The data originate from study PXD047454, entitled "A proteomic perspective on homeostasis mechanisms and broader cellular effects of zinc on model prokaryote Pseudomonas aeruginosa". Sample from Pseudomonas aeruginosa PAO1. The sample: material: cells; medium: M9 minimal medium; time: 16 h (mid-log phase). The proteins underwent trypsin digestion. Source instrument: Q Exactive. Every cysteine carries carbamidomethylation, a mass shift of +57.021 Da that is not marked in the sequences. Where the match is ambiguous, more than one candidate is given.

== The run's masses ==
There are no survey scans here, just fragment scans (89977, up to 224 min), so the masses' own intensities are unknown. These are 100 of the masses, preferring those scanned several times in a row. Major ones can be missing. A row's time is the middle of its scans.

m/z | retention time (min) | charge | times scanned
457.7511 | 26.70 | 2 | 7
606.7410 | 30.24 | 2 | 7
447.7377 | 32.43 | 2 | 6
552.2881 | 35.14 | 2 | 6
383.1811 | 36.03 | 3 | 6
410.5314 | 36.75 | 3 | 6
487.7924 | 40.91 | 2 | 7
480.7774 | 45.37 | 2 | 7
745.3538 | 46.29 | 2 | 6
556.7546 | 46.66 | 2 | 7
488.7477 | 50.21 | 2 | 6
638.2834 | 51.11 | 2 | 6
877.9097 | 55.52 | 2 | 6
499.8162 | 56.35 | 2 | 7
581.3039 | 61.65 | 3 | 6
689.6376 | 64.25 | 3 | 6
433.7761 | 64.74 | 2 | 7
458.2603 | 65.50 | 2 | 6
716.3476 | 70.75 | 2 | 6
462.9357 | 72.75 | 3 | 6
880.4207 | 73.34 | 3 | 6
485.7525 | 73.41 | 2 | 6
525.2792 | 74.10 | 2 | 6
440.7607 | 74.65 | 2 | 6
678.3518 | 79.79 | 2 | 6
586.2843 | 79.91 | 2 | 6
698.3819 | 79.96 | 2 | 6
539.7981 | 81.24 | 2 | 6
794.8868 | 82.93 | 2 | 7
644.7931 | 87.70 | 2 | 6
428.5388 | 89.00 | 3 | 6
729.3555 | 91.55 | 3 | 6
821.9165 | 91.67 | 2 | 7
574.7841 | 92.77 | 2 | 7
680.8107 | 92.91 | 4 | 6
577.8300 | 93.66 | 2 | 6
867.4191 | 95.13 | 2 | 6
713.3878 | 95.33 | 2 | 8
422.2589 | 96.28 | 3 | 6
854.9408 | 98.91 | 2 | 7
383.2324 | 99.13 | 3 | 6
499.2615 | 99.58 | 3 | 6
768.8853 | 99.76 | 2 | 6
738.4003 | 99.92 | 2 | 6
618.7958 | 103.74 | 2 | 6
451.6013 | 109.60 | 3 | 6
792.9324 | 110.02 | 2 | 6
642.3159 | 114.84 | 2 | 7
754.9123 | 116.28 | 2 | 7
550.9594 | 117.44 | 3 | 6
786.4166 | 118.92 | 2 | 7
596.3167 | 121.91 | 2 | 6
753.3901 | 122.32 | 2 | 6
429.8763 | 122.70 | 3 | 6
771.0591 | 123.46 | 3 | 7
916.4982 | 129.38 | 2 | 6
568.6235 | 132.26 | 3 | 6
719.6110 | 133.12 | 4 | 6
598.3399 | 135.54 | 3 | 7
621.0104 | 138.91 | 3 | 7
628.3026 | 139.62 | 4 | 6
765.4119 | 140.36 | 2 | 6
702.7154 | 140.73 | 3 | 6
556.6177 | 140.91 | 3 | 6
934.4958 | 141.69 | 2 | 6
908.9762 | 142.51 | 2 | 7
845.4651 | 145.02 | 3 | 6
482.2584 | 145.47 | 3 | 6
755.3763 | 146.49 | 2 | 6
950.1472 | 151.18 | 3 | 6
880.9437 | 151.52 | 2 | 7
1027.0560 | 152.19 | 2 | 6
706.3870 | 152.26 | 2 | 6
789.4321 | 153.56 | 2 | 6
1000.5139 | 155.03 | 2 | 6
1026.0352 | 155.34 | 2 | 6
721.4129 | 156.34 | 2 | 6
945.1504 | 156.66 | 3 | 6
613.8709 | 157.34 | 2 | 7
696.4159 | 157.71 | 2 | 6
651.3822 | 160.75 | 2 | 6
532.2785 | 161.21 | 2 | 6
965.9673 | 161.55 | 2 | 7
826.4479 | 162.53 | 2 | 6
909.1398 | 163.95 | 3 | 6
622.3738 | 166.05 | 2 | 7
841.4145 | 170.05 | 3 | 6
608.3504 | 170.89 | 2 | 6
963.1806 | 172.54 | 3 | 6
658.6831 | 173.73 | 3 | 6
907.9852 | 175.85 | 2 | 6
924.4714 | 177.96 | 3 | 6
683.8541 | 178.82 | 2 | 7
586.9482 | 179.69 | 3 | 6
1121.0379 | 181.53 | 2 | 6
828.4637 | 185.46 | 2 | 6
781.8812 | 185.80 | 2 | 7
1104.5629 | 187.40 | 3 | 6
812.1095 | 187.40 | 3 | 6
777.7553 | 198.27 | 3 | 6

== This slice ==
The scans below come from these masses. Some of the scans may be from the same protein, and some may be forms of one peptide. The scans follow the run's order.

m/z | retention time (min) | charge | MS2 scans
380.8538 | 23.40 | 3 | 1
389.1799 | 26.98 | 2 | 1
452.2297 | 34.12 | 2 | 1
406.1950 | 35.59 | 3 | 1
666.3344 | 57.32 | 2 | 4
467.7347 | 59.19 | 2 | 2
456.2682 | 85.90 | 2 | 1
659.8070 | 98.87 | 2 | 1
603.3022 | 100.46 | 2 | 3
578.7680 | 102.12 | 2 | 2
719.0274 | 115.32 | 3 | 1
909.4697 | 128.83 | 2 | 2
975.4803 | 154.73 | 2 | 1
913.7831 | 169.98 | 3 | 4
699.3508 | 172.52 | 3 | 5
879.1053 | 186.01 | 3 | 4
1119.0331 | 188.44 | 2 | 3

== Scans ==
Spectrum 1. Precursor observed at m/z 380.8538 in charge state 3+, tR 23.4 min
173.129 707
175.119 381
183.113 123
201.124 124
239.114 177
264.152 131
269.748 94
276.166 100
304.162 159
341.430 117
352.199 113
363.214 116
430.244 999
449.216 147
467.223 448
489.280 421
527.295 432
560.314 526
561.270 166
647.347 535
Peak assignments:
* 175.119 = y1 +R
* 276.166 = y2 +T
* 430.244 = y4 +PG
* 527.295 = y5 +P
* 264.152 = y5++
* 239.114 = b2 +HT
* 352.199 = b3 +I
* 467.223 = b4 +D
* 449.216 = b4-H2O
Top candidate: HTIDM(+15.99)PPGTR (prob. 0.99)
Source protein: Copper resistance protein A (pcoA, Q9I250)

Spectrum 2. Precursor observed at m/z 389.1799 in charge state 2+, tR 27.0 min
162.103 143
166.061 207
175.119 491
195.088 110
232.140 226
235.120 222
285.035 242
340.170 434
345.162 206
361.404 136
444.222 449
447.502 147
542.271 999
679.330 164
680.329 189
Peak assignments:
* 175.119 = y1 +R
* 232.140 = y2 +G
* 444.222 = y4 +PD
Top candidate: FADPDGR (prob. 0.65)
Source protein: Copper resistance protein A (pcoA, Q9I250), if the peptide is right

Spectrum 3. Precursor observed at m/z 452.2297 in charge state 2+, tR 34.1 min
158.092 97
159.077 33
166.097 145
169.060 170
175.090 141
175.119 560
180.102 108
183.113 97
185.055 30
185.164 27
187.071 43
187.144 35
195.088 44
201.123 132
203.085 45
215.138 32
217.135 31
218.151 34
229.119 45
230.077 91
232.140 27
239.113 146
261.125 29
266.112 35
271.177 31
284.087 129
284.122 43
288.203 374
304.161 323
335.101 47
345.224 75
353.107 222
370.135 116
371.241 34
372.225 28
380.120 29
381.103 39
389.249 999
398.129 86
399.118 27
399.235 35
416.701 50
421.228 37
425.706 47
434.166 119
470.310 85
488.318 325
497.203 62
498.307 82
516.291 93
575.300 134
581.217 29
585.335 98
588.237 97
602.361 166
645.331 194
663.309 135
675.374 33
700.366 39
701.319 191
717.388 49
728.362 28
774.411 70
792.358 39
Peak assignments:
* 175.119 = y1 +R
* 288.203 = y2 +L
* 389.249 = y3 +T
* 488.318 = y4 +V
* 602.361 = y5 +N
* 717.388 = y6 +D
* 774.411 = y7 +G
* 187.071 = b2 +EG
* 158.092 = y1-NH3
* 271.177 = y2-NH3
* 371.241 = y3-H2O
* 372.225 = y3-NH3
* 470.310 = y4-H2O
* 585.335 = y5-NH3
* 700.366 = y6-NH3
* 169.060 = b2-H2O
* 284.087 = b3-H2O
* 398.129 = b4-H2O
* 399.118 = b4-NH3
* 497.203 = b5-H2O
* 159.077 = a2
* 183.113 = internal VT-H2O
* 187.144 = internal TL-CO
* 201.123 = internal VT
* 215.138 = internal TL
* 230.077 = internal DN
Top candidate: EGDNVTLR (prob. 0.99)
Source protein: Copper resistance protein A (pcoA, Q9I250)

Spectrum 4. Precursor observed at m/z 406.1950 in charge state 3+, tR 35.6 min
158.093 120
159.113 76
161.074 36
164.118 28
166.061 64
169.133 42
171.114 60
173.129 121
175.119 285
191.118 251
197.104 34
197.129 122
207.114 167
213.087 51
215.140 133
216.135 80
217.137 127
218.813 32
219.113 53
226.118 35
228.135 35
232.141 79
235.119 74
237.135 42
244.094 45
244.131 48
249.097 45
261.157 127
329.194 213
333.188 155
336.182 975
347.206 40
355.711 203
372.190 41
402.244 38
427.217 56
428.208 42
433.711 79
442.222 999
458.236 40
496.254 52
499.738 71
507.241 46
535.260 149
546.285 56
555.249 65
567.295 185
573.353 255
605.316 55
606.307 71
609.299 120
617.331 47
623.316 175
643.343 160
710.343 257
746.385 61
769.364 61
Peak assignments:
* 175.119 = y1 +R
* 232.141 = y2 +G
* 329.194 = y3 +P
* 458.236 = y4 +E
* 336.182 = y6++ +GR
* 442.222 = y8++ +PD
* 499.738 = y9++ +D
* 535.260 = y10++ +A
* 219.113 = b2 +FA
* 158.093 = y1-NH3
* 769.364 = y7-NH3
* 433.711 = y8-NH3++
* 191.118 = a2
* 213.087 = internal DP
* 555.249 = internal PDGRE
Top candidate: FADPDGREPGR (prob. 0.99)
Source protein: Copper resistance protein A (pcoA, Q9I250)

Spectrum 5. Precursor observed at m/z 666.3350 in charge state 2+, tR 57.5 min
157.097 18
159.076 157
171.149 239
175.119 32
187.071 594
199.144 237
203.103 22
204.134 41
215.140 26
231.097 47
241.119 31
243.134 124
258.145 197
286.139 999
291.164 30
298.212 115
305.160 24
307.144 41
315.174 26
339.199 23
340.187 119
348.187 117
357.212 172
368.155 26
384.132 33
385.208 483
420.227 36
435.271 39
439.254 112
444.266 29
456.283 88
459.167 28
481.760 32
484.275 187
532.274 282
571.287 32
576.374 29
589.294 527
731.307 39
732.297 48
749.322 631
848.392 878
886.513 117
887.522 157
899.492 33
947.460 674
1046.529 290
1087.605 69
Peak assignments:
* 204.134 = y2 +GK
* 291.164 = y3 +S
* 348.187 = y4 +G
* 532.274 = y6 +PS
* 589.294 = y7 +G
* 749.322 = y8 +C
* 848.392 = y9 +V
* 947.460 = y10 +V
* 1046.529 = y11 +V
* 187.071 = b2 +GE
* 286.139 = b3 +V
* 385.208 = b4 +V
* 484.275 = b5 +V
* 571.287 = y7-H2O
* 731.307 = y8-H2O
* 732.297 = y8-NH3
* 159.076 = a2
* 258.145 = a3
* 357.212 = a4
* 456.283 = a5
* 171.149 = internal VV-CO
* 199.144 = internal VV
* 298.212 = internal VVV
Top candidate: GEVVVVCGPSGSGK (prob. 0.99)
Source protein: Amino acid ABC transporter ATP binding protein (PA1339, Q9I405)

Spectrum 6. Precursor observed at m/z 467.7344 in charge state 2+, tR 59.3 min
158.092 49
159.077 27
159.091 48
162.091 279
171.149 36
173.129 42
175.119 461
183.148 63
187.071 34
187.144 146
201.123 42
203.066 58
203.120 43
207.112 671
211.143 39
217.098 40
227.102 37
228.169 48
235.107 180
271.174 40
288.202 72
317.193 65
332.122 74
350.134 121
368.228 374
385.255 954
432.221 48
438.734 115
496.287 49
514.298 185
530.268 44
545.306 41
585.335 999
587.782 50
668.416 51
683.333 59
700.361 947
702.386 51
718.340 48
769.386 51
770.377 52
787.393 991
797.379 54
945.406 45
Peak assignments:
* 175.119 = y1 +R
* 288.202 = y2 +L
* 385.255 = y3 +P
* 514.298 = y4 +E
* 585.335 = y5 +A
* 700.361 = y6 +D
* 787.393 = y7 +S
* 235.107 = b2 +FS
* 350.134 = b3 +D
* 158.092 = y1-NH3
* 271.174 = y2-NH3
* 368.228 = y3-NH3
* 496.287 = y4-H2O
* 683.333 = y6-NH3
* 769.386 = y7-H2O
* 217.098 = b2-H2O
* 332.122 = b3-H2O
* 207.112 = a2
* 159.077 = internal DA-CO
* 183.148 = internal PL-CO
* 187.071 = internal DA
* 203.066 = internal SD
* 211.143 = internal PL
* 227.102 = internal EP
Top candidate: FSDAEPLR (prob. 0.99)
Source protein: Copper resistance protein A (pcoA, Q9I250)

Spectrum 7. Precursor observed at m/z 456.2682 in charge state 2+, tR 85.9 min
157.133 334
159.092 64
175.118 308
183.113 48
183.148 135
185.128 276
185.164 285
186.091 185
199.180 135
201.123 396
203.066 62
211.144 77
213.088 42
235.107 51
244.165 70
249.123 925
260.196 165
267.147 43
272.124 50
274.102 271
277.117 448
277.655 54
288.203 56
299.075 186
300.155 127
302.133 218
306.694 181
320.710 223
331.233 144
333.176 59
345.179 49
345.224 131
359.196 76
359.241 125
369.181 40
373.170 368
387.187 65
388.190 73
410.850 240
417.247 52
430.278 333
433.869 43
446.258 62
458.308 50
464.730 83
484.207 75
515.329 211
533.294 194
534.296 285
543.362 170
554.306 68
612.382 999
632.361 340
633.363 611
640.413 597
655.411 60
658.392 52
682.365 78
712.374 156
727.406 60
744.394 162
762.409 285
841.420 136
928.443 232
Peak assignments:
* 175.118 = y1 +R
* 288.203 = y2 +L
* 345.224 = y3 +G
* 458.308 = y4 +L
* 515.329 = y5 +G
* 612.382 = y6 +P
* 306.694 = y6++
* 727.406 = y7 +D
* 185.128 = b2 +LA
* 300.155 = b3 +D
* 157.133 = a2
Top candidate: LADPGLGLR (prob. 0.98)
Source protein: Copper resistance protein A (pcoA, Q9I250)
Probably mixed in: FEVSDAIK (2+, m/z 454.74): y2 260.196, b2 277.117, y3 331.233, y4 446.258, y5 533.294, y6 632.361

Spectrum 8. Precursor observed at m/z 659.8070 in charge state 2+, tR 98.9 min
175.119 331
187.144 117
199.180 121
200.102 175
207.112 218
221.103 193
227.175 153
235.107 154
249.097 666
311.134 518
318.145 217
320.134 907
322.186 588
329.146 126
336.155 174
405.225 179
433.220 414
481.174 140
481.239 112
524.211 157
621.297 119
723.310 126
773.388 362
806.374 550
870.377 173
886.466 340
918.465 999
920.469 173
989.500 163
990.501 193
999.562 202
Peak assignments:
* 175.119 = y1 +R
* 524.211 = y4 +SM(+15.99)D
* 723.310 = y6 +AQ
* 870.377 = y7 +F
* 235.107 = b2 +AY
* 336.155 = b3 +T
* 806.374 = y7-CH4SO
* 318.145 = b3-H2O
* 207.112 = a2
Top candidate: AYTLFAQSM(+15.99)DR (prob. 0.99)
Source protein: Copper resistance protein A (pcoA, Q9I250)
Probably mixed in: EAQAPSLPSDFR (2+, m/z 659.32): y2 322.186, b3 329.146, y5 621.297, y8 918.465, y9 989.500

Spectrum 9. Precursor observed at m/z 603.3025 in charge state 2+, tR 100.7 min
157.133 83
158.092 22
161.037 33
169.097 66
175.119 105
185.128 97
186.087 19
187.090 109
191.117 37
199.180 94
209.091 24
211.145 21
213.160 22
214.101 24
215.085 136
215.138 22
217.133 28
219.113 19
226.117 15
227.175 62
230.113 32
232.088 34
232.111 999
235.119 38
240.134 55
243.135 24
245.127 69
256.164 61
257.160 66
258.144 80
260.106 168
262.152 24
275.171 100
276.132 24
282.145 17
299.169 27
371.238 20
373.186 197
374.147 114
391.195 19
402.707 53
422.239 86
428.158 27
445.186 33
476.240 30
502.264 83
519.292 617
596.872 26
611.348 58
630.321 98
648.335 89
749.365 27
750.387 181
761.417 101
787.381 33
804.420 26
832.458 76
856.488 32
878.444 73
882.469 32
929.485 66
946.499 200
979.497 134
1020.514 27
Peak assignments:
* 275.171 = y2 +QK
* 422.239 = y3 +F
* 519.292 = y4 +P
* 648.335 = y5 +E
* 761.417 = y6 +L
* 832.458 = y7 +A
* 946.499 = y8 +N
* 260.106 = b2 +CV
* 374.147 = b3 +N
* 445.186 = b4 +A
* 257.160 = y2-H2O
* 258.144 = y2-NH3
* 502.264 = y4-NH3
* 630.321 = y5-H2O
* 428.158 = b4-NH3
* 232.111 = a2
* 157.133 = internal AL-CO
* 158.092 = internal NA-CO
* 185.128 = internal AL
* 186.087 = internal NA
* 215.138 = internal LE-CO
* 217.133 = internal PF-CO
* 243.135 = internal LE
* 245.127 = internal PF
* 276.132 = internal FQ
* 299.169 = internal NAL
* 373.186 = internal PFQ
Top candidate: CVNALEPFQK (prob. 0.99)
Source protein: Amino acid ABC transporter ATP binding protein (PA1339, Q9I405)
Probably mixed in: LLTQFSNNIR (2+, m/z 603.34): y1 175.119, b2 227.175, y6 750.387, b7 804.420, y7 878.444, y8 979.497

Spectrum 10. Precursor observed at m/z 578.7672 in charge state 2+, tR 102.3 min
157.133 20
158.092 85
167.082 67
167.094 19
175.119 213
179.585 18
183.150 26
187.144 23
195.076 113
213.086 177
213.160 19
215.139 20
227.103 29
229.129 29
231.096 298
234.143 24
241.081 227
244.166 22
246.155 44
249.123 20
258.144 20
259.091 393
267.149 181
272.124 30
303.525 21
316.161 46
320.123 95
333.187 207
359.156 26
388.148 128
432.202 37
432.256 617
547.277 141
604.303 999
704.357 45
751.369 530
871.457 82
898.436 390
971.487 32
Peak assignments:
* 175.119 = y1 +R
* 246.155 = y2 +A
* 333.187 = y3 +S
* 432.256 = y4 +V
* 547.277 = y5 +D
* 604.303 = y6 +G
* 751.369 = y7 +F
* 898.436 = y8 +F
* 259.091 = b2 +EE
* 158.092 = y1-NH3
* 229.129 = y2-NH3
* 316.161 = y3-NH3
* 241.081 = b2-H2O
* 388.148 = b3-H2O
* 231.096 = a2
* 258.144 = internal VSA
* 272.124 = internal GDV
* 320.123 = internal FGD
* 359.156 = internal GDVS
Top candidate: EEFFGDVSAR (prob. 0.99)
Source protein: Amino acid ABC transporter ATP binding protein (PA1339, Q9I405)

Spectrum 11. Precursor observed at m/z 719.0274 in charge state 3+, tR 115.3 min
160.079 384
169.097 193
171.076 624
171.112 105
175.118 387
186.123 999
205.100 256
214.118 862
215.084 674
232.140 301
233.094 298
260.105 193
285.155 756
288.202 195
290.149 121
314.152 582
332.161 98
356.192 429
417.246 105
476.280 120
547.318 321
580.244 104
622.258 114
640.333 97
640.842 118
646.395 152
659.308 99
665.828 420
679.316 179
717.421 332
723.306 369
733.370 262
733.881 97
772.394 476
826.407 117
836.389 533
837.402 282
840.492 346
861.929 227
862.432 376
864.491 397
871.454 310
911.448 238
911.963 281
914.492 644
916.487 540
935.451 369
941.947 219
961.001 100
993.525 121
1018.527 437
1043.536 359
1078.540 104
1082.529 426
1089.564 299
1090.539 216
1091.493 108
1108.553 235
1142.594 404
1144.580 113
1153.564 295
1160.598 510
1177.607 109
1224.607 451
Peak assignments:
* 175.118 = y1 +R
* 288.202 = y2 +L
* 417.246 = y3 +E
* 914.492 = y8
* 1043.536 = y9 +E
* 1142.594 = y10 +V
* 640.333 = y11++ +H
* 733.370 = y13++ +GQ(+0.98)
* 826.407 = y15++ +AD
* 861.929 = y16++ +A
* 911.448 = y17++ +V
* 233.094 = b2 +MT
* 332.161 = b3 +V
* 215.084 = b2-H2O
* 314.152 = b3-H2O
* 205.100 = a2
* 862.432 = y16++ 13C
Top candidate: MTVVAADGQ(+0.98)HVEPVSVDELR with an M+2 precursor (prob. 0.90)
Source protein: Copper resistance protein A (pcoA, Q9I250)

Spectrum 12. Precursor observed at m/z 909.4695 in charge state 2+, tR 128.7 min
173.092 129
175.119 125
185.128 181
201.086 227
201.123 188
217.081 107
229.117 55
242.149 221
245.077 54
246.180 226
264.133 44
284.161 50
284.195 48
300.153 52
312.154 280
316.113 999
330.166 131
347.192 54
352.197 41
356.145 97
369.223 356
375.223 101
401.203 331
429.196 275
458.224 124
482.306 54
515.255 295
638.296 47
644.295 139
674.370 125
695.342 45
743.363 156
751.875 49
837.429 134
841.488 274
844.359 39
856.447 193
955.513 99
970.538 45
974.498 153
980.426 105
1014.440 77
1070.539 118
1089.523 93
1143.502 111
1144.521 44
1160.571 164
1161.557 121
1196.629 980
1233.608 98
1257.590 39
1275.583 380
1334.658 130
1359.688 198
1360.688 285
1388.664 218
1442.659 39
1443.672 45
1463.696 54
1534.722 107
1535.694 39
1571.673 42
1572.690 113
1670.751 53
Peak assignments:
* 175.119 = y1 +R
* 515.255 = y5
* 644.295 = y6 +E
* 743.363 = y7 +V
* 856.447 = y8 +I
* 955.513 = y9 +V
* 1070.539 = y10 +D
* 1233.608 = y11 +Y
* 1334.658 = y12 +T
* 1463.696 = y13 +E
* 1534.722 = y14 +A
* 185.128 = b2 +IA
* 284.195 = b3 +V
Top candidate: IAVAETYDVIVEPGGER (prob. 0.99)
Source protein: Copper resistance protein A (pcoA, Q9I250)
Probably mixed in: AEDILDADHYGLEEVK (2+, m/z 908.93): b2 201.086, y2 246.180, b3 316.113, y3 375.223, b4 429.196, y6 674.370, y7 837.429, b9 980.426, y9 1089.523, y11 1275.583, y12 1388.664, b14 1571.673, b15 1670.751

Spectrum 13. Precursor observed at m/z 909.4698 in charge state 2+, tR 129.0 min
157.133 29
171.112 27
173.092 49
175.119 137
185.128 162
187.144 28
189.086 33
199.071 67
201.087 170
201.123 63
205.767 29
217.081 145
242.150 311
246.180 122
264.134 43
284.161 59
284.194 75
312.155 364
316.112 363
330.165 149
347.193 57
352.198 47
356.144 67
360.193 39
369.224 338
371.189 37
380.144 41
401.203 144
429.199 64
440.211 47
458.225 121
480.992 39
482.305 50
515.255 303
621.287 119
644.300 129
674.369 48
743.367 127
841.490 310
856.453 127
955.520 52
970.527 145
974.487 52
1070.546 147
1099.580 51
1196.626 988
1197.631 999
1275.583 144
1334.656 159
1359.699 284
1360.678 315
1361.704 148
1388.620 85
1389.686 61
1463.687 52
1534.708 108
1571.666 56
The same precursor as scan 12 and at about the same time. Recurring here: that scan's y5, y6, y7, y8, y9, y10, y12 and y13.
Peak assignments:
* 175.119 = y1 +R
* 515.255 = y5
* 644.300 = y6 +E
* 743.367 = y7 +V
* 856.453 = y8 +I
* 955.520 = y9 +V
* 1070.546 = y10 +D
* 1334.656 = y12 +TY
* 1463.687 = y13 +E
* 185.128 = b2 +IA
* 284.194 = b3 +V
* 157.133 = a2
Top candidate: IAVAETYDVIVEPGGER (prob. 0.99)
Source protein: Copper resistance protein A (pcoA, Q9I250)
Probably mixed in: DTLQYPEEPVYLPPR (2+, m/z 908.96): b2 217.081, b3 330.165, y3 369.224, b4 458.225, y4 482.305, b5 621.287, y7 841.490, y8 970.527, y9 1099.580, y10 1196.626, y11 1359.699

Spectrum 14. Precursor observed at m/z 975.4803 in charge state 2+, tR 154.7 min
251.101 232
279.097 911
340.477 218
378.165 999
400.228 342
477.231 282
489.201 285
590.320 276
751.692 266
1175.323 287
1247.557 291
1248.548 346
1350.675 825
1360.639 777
Peak assignments:
* 400.228 = y3 +PQR
* 1247.557 = y10
* 1360.639 = y11 +L
* 279.097 = b2 +DY
* 378.165 = b3 +V
* 477.231 = b4 +V
* 590.320 = b5 +L
* 251.101 = a2
Top candidate: DYVVLLSDWSDEKPQR (prob. 0.90)
Source protein: Copper resistance protein A (pcoA, Q9I250)

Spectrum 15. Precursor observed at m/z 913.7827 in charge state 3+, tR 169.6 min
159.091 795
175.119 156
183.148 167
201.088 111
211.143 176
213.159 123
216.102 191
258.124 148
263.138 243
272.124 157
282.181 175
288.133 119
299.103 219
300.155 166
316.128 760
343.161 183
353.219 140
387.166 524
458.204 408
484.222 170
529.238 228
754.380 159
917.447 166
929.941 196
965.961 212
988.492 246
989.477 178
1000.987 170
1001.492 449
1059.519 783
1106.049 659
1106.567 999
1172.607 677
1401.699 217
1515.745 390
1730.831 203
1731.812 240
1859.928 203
Peak assignments:
* 175.119 = y1 +R
* 754.380 = y6
* 917.447 = y7 +Y
* 988.492 = y8 +A
* 1059.519 = y9 +A
* 1172.607 = y10 +I
* 1515.745 = y13 +DEV
* 1730.831 = y15 +SQ
* 929.941 = y17++ +GA
* 1000.987 = y19++ +AA
* 1106.049 = y21++ +PI
* 316.128 = b2 +WE
* 387.166 = b3 +A
* 458.204 = b4 +A
* 529.238 = b5 +A
* 288.133 = a2
* 183.148 = internal PI-CO
* 201.088 = internal EA
* 211.143 = internal PI
* 213.159 = internal VI
* 272.124 = internal EAA
* 282.181 = internal API
* 343.161 = internal EAAA
* 353.219 = internal AAPI
* 159.091 = Imm-W
Top candidate: WEAAAPIAAGASQDEVIAAYAHEIER (prob. 0.99)
Source protein: Acireductone dioxygenase (mtnD, Q9I341)

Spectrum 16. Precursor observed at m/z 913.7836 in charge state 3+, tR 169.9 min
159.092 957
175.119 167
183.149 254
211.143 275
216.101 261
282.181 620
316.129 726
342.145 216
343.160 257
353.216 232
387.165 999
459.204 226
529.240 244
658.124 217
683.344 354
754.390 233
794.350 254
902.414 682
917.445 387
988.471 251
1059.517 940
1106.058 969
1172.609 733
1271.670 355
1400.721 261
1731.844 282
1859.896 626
The same precursor as scan 15 and at about the same time. Recurring here: that scan's b5, y1, y6, y7, y8, y9, y10 and y21++.
Peak assignments:
* 175.119 = y1 +R
* 683.344 = y5
* 754.390 = y6 +A
* 917.445 = y7 +Y
* 988.471 = y8 +A
* 1059.517 = y9 +A
* 1172.609 = y10 +I
* 1271.670 = y11 +V
* 1400.721 = y12 +E
* 1106.058 = y21++
* 316.129 = b2 +WE
* 387.165 = b3 +A
* 529.240 = b5 +AA
* 183.149 = internal PI-CO
* 211.143 = internal PI
* 282.181 = internal API
* 343.160 = internal EAAA
* 353.216 = internal AAPI
* 159.092 = Imm-W
Top candidate: WEAAAPIAAGASQDEVIAAYAHEIER (prob. 0.90)
Source protein: Acireductone dioxygenase (mtnD, Q9I341)

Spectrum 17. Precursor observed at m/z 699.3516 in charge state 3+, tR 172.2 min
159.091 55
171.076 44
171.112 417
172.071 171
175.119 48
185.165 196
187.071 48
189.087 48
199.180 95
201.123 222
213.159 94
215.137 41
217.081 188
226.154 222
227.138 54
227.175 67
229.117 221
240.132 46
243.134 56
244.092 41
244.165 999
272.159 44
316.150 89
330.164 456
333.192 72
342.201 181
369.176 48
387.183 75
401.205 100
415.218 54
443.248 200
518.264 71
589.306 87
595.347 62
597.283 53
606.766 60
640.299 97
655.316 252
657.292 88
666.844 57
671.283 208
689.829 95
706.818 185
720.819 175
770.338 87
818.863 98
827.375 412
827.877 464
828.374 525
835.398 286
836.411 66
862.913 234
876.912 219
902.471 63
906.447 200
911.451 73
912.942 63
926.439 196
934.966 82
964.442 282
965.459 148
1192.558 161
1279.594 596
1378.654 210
Peak assignments: none
Top candidate: no confident match

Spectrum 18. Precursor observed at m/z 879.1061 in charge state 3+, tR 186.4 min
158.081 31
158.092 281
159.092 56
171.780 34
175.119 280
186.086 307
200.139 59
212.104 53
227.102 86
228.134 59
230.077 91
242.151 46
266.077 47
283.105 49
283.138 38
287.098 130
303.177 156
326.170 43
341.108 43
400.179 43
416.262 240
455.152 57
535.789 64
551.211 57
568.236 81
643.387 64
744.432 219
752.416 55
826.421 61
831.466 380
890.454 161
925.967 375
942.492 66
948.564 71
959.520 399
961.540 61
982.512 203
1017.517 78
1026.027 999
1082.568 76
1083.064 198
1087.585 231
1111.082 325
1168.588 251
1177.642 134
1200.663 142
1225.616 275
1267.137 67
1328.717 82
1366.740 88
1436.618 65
Peak assignments: none
Top candidate: no confident match

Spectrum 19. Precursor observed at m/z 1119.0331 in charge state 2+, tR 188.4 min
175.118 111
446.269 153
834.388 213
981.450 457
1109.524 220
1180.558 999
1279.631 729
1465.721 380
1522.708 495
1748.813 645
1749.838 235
Peak assignments:
* 175.118 = y1 +R
* 446.269 = y4 +IAS
* 834.388 = y8
* 981.450 = y9 +F
* 1109.524 = y10 +Q
* 1180.558 = y11 +A
* 1279.631 = y12 +V
* 1465.721 = y13 +W
* 1522.708 = y14 +G
* 1748.813 = y16 +PE
Top candidate: LFNNPEGWVAQFTGDDIASR (prob. 0.99)
Source protein: Acireductone dioxygenase (mtnD, Q9I341)

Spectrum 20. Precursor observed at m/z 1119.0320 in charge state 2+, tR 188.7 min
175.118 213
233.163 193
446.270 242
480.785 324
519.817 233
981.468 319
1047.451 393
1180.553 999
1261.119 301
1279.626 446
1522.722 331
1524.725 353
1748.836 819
The same precursor as scan 19 and at about the same time. Recurring here: scan 19's y1, y4, y9, y11, y12, y14 and y16.
Peak assignments:
* 175.118 = y1 +R
* 446.270 = y4 +IAS
* 981.468 = y9
* 1180.553 = y11 +AQ
* 1279.626 = y12 +V
* 1522.722 = y14 +GW
* 1748.836 = y16 +PE
* 233.163 = a2
Top candidate: LFNNPEGWVAQFTGDDIASR (prob. 0.90)
Source protein: Acireductone dioxygenase (mtnD, Q9I341)

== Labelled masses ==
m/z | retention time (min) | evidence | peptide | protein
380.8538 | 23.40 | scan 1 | HTIDM(+15.99)PPGTR | pcoA
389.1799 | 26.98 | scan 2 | FADPDGR (uncertain) | pcoA, if the peptide is right
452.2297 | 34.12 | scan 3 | EGDNVTLR | pcoA
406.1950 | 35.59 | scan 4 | FADPDGREPGR | pcoA
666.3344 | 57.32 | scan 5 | GEVVVVCGPSGSGK | Amino acid ABC transporter ATP binding protein (Q9I405)
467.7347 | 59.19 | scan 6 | FSDAEPLR | pcoA
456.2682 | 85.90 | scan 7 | LADPGLGLR | pcoA
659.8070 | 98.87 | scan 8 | AYTLFAQSM(+15.99)DR | pcoA
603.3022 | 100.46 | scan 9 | CVNALEPFQK | Amino acid ABC transporter ATP binding protein (Q9I405)
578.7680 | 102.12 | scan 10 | EEFFGDVSAR | Amino acid ABC transporter ATP binding protein (Q9I405)
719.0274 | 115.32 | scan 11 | MTVVAADGQ(+0.98)HVEPVSVDELR with an M+2 precursor | pcoA
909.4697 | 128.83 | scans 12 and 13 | IAVAETYDVIVEPGGER | pcoA
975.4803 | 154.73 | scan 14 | DYVVLLSDWSDEKPQR | pcoA
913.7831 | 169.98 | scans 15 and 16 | WEAAAPIAAGASQDEVIAAYAHEIER | mtnD
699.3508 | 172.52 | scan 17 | no label | -
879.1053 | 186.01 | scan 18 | no label | -
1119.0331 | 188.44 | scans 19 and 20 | LFNNPEGWVAQFTGDDIASR | mtnD

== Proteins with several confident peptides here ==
- Scans 1, 3, 4, 6, 7, 8, 11, 12, 13 and 14: 9 peptides of Copper resistance protein A (pcoA, Q9I250). These scans cover residues 80-87, 171-186, 290-337, 479-487, 503-513, 535-542 and 584-593 of its 632 residues. Scan 2 may belong here too.
- Scans 5, 9 and 10: 3 peptides of Amino acid ABC transporter ATP binding protein (PA1339, Q9I405). These scans cover residues 27-40, 46-55 and 221-230 of its 244 residues.
- Scans 15, 16, 19 and 20: 2 peptides of Acireductone dioxygenase (mtnD, Q9I341). These scans cover residues 39-64 and 156-175 of its 181 residues.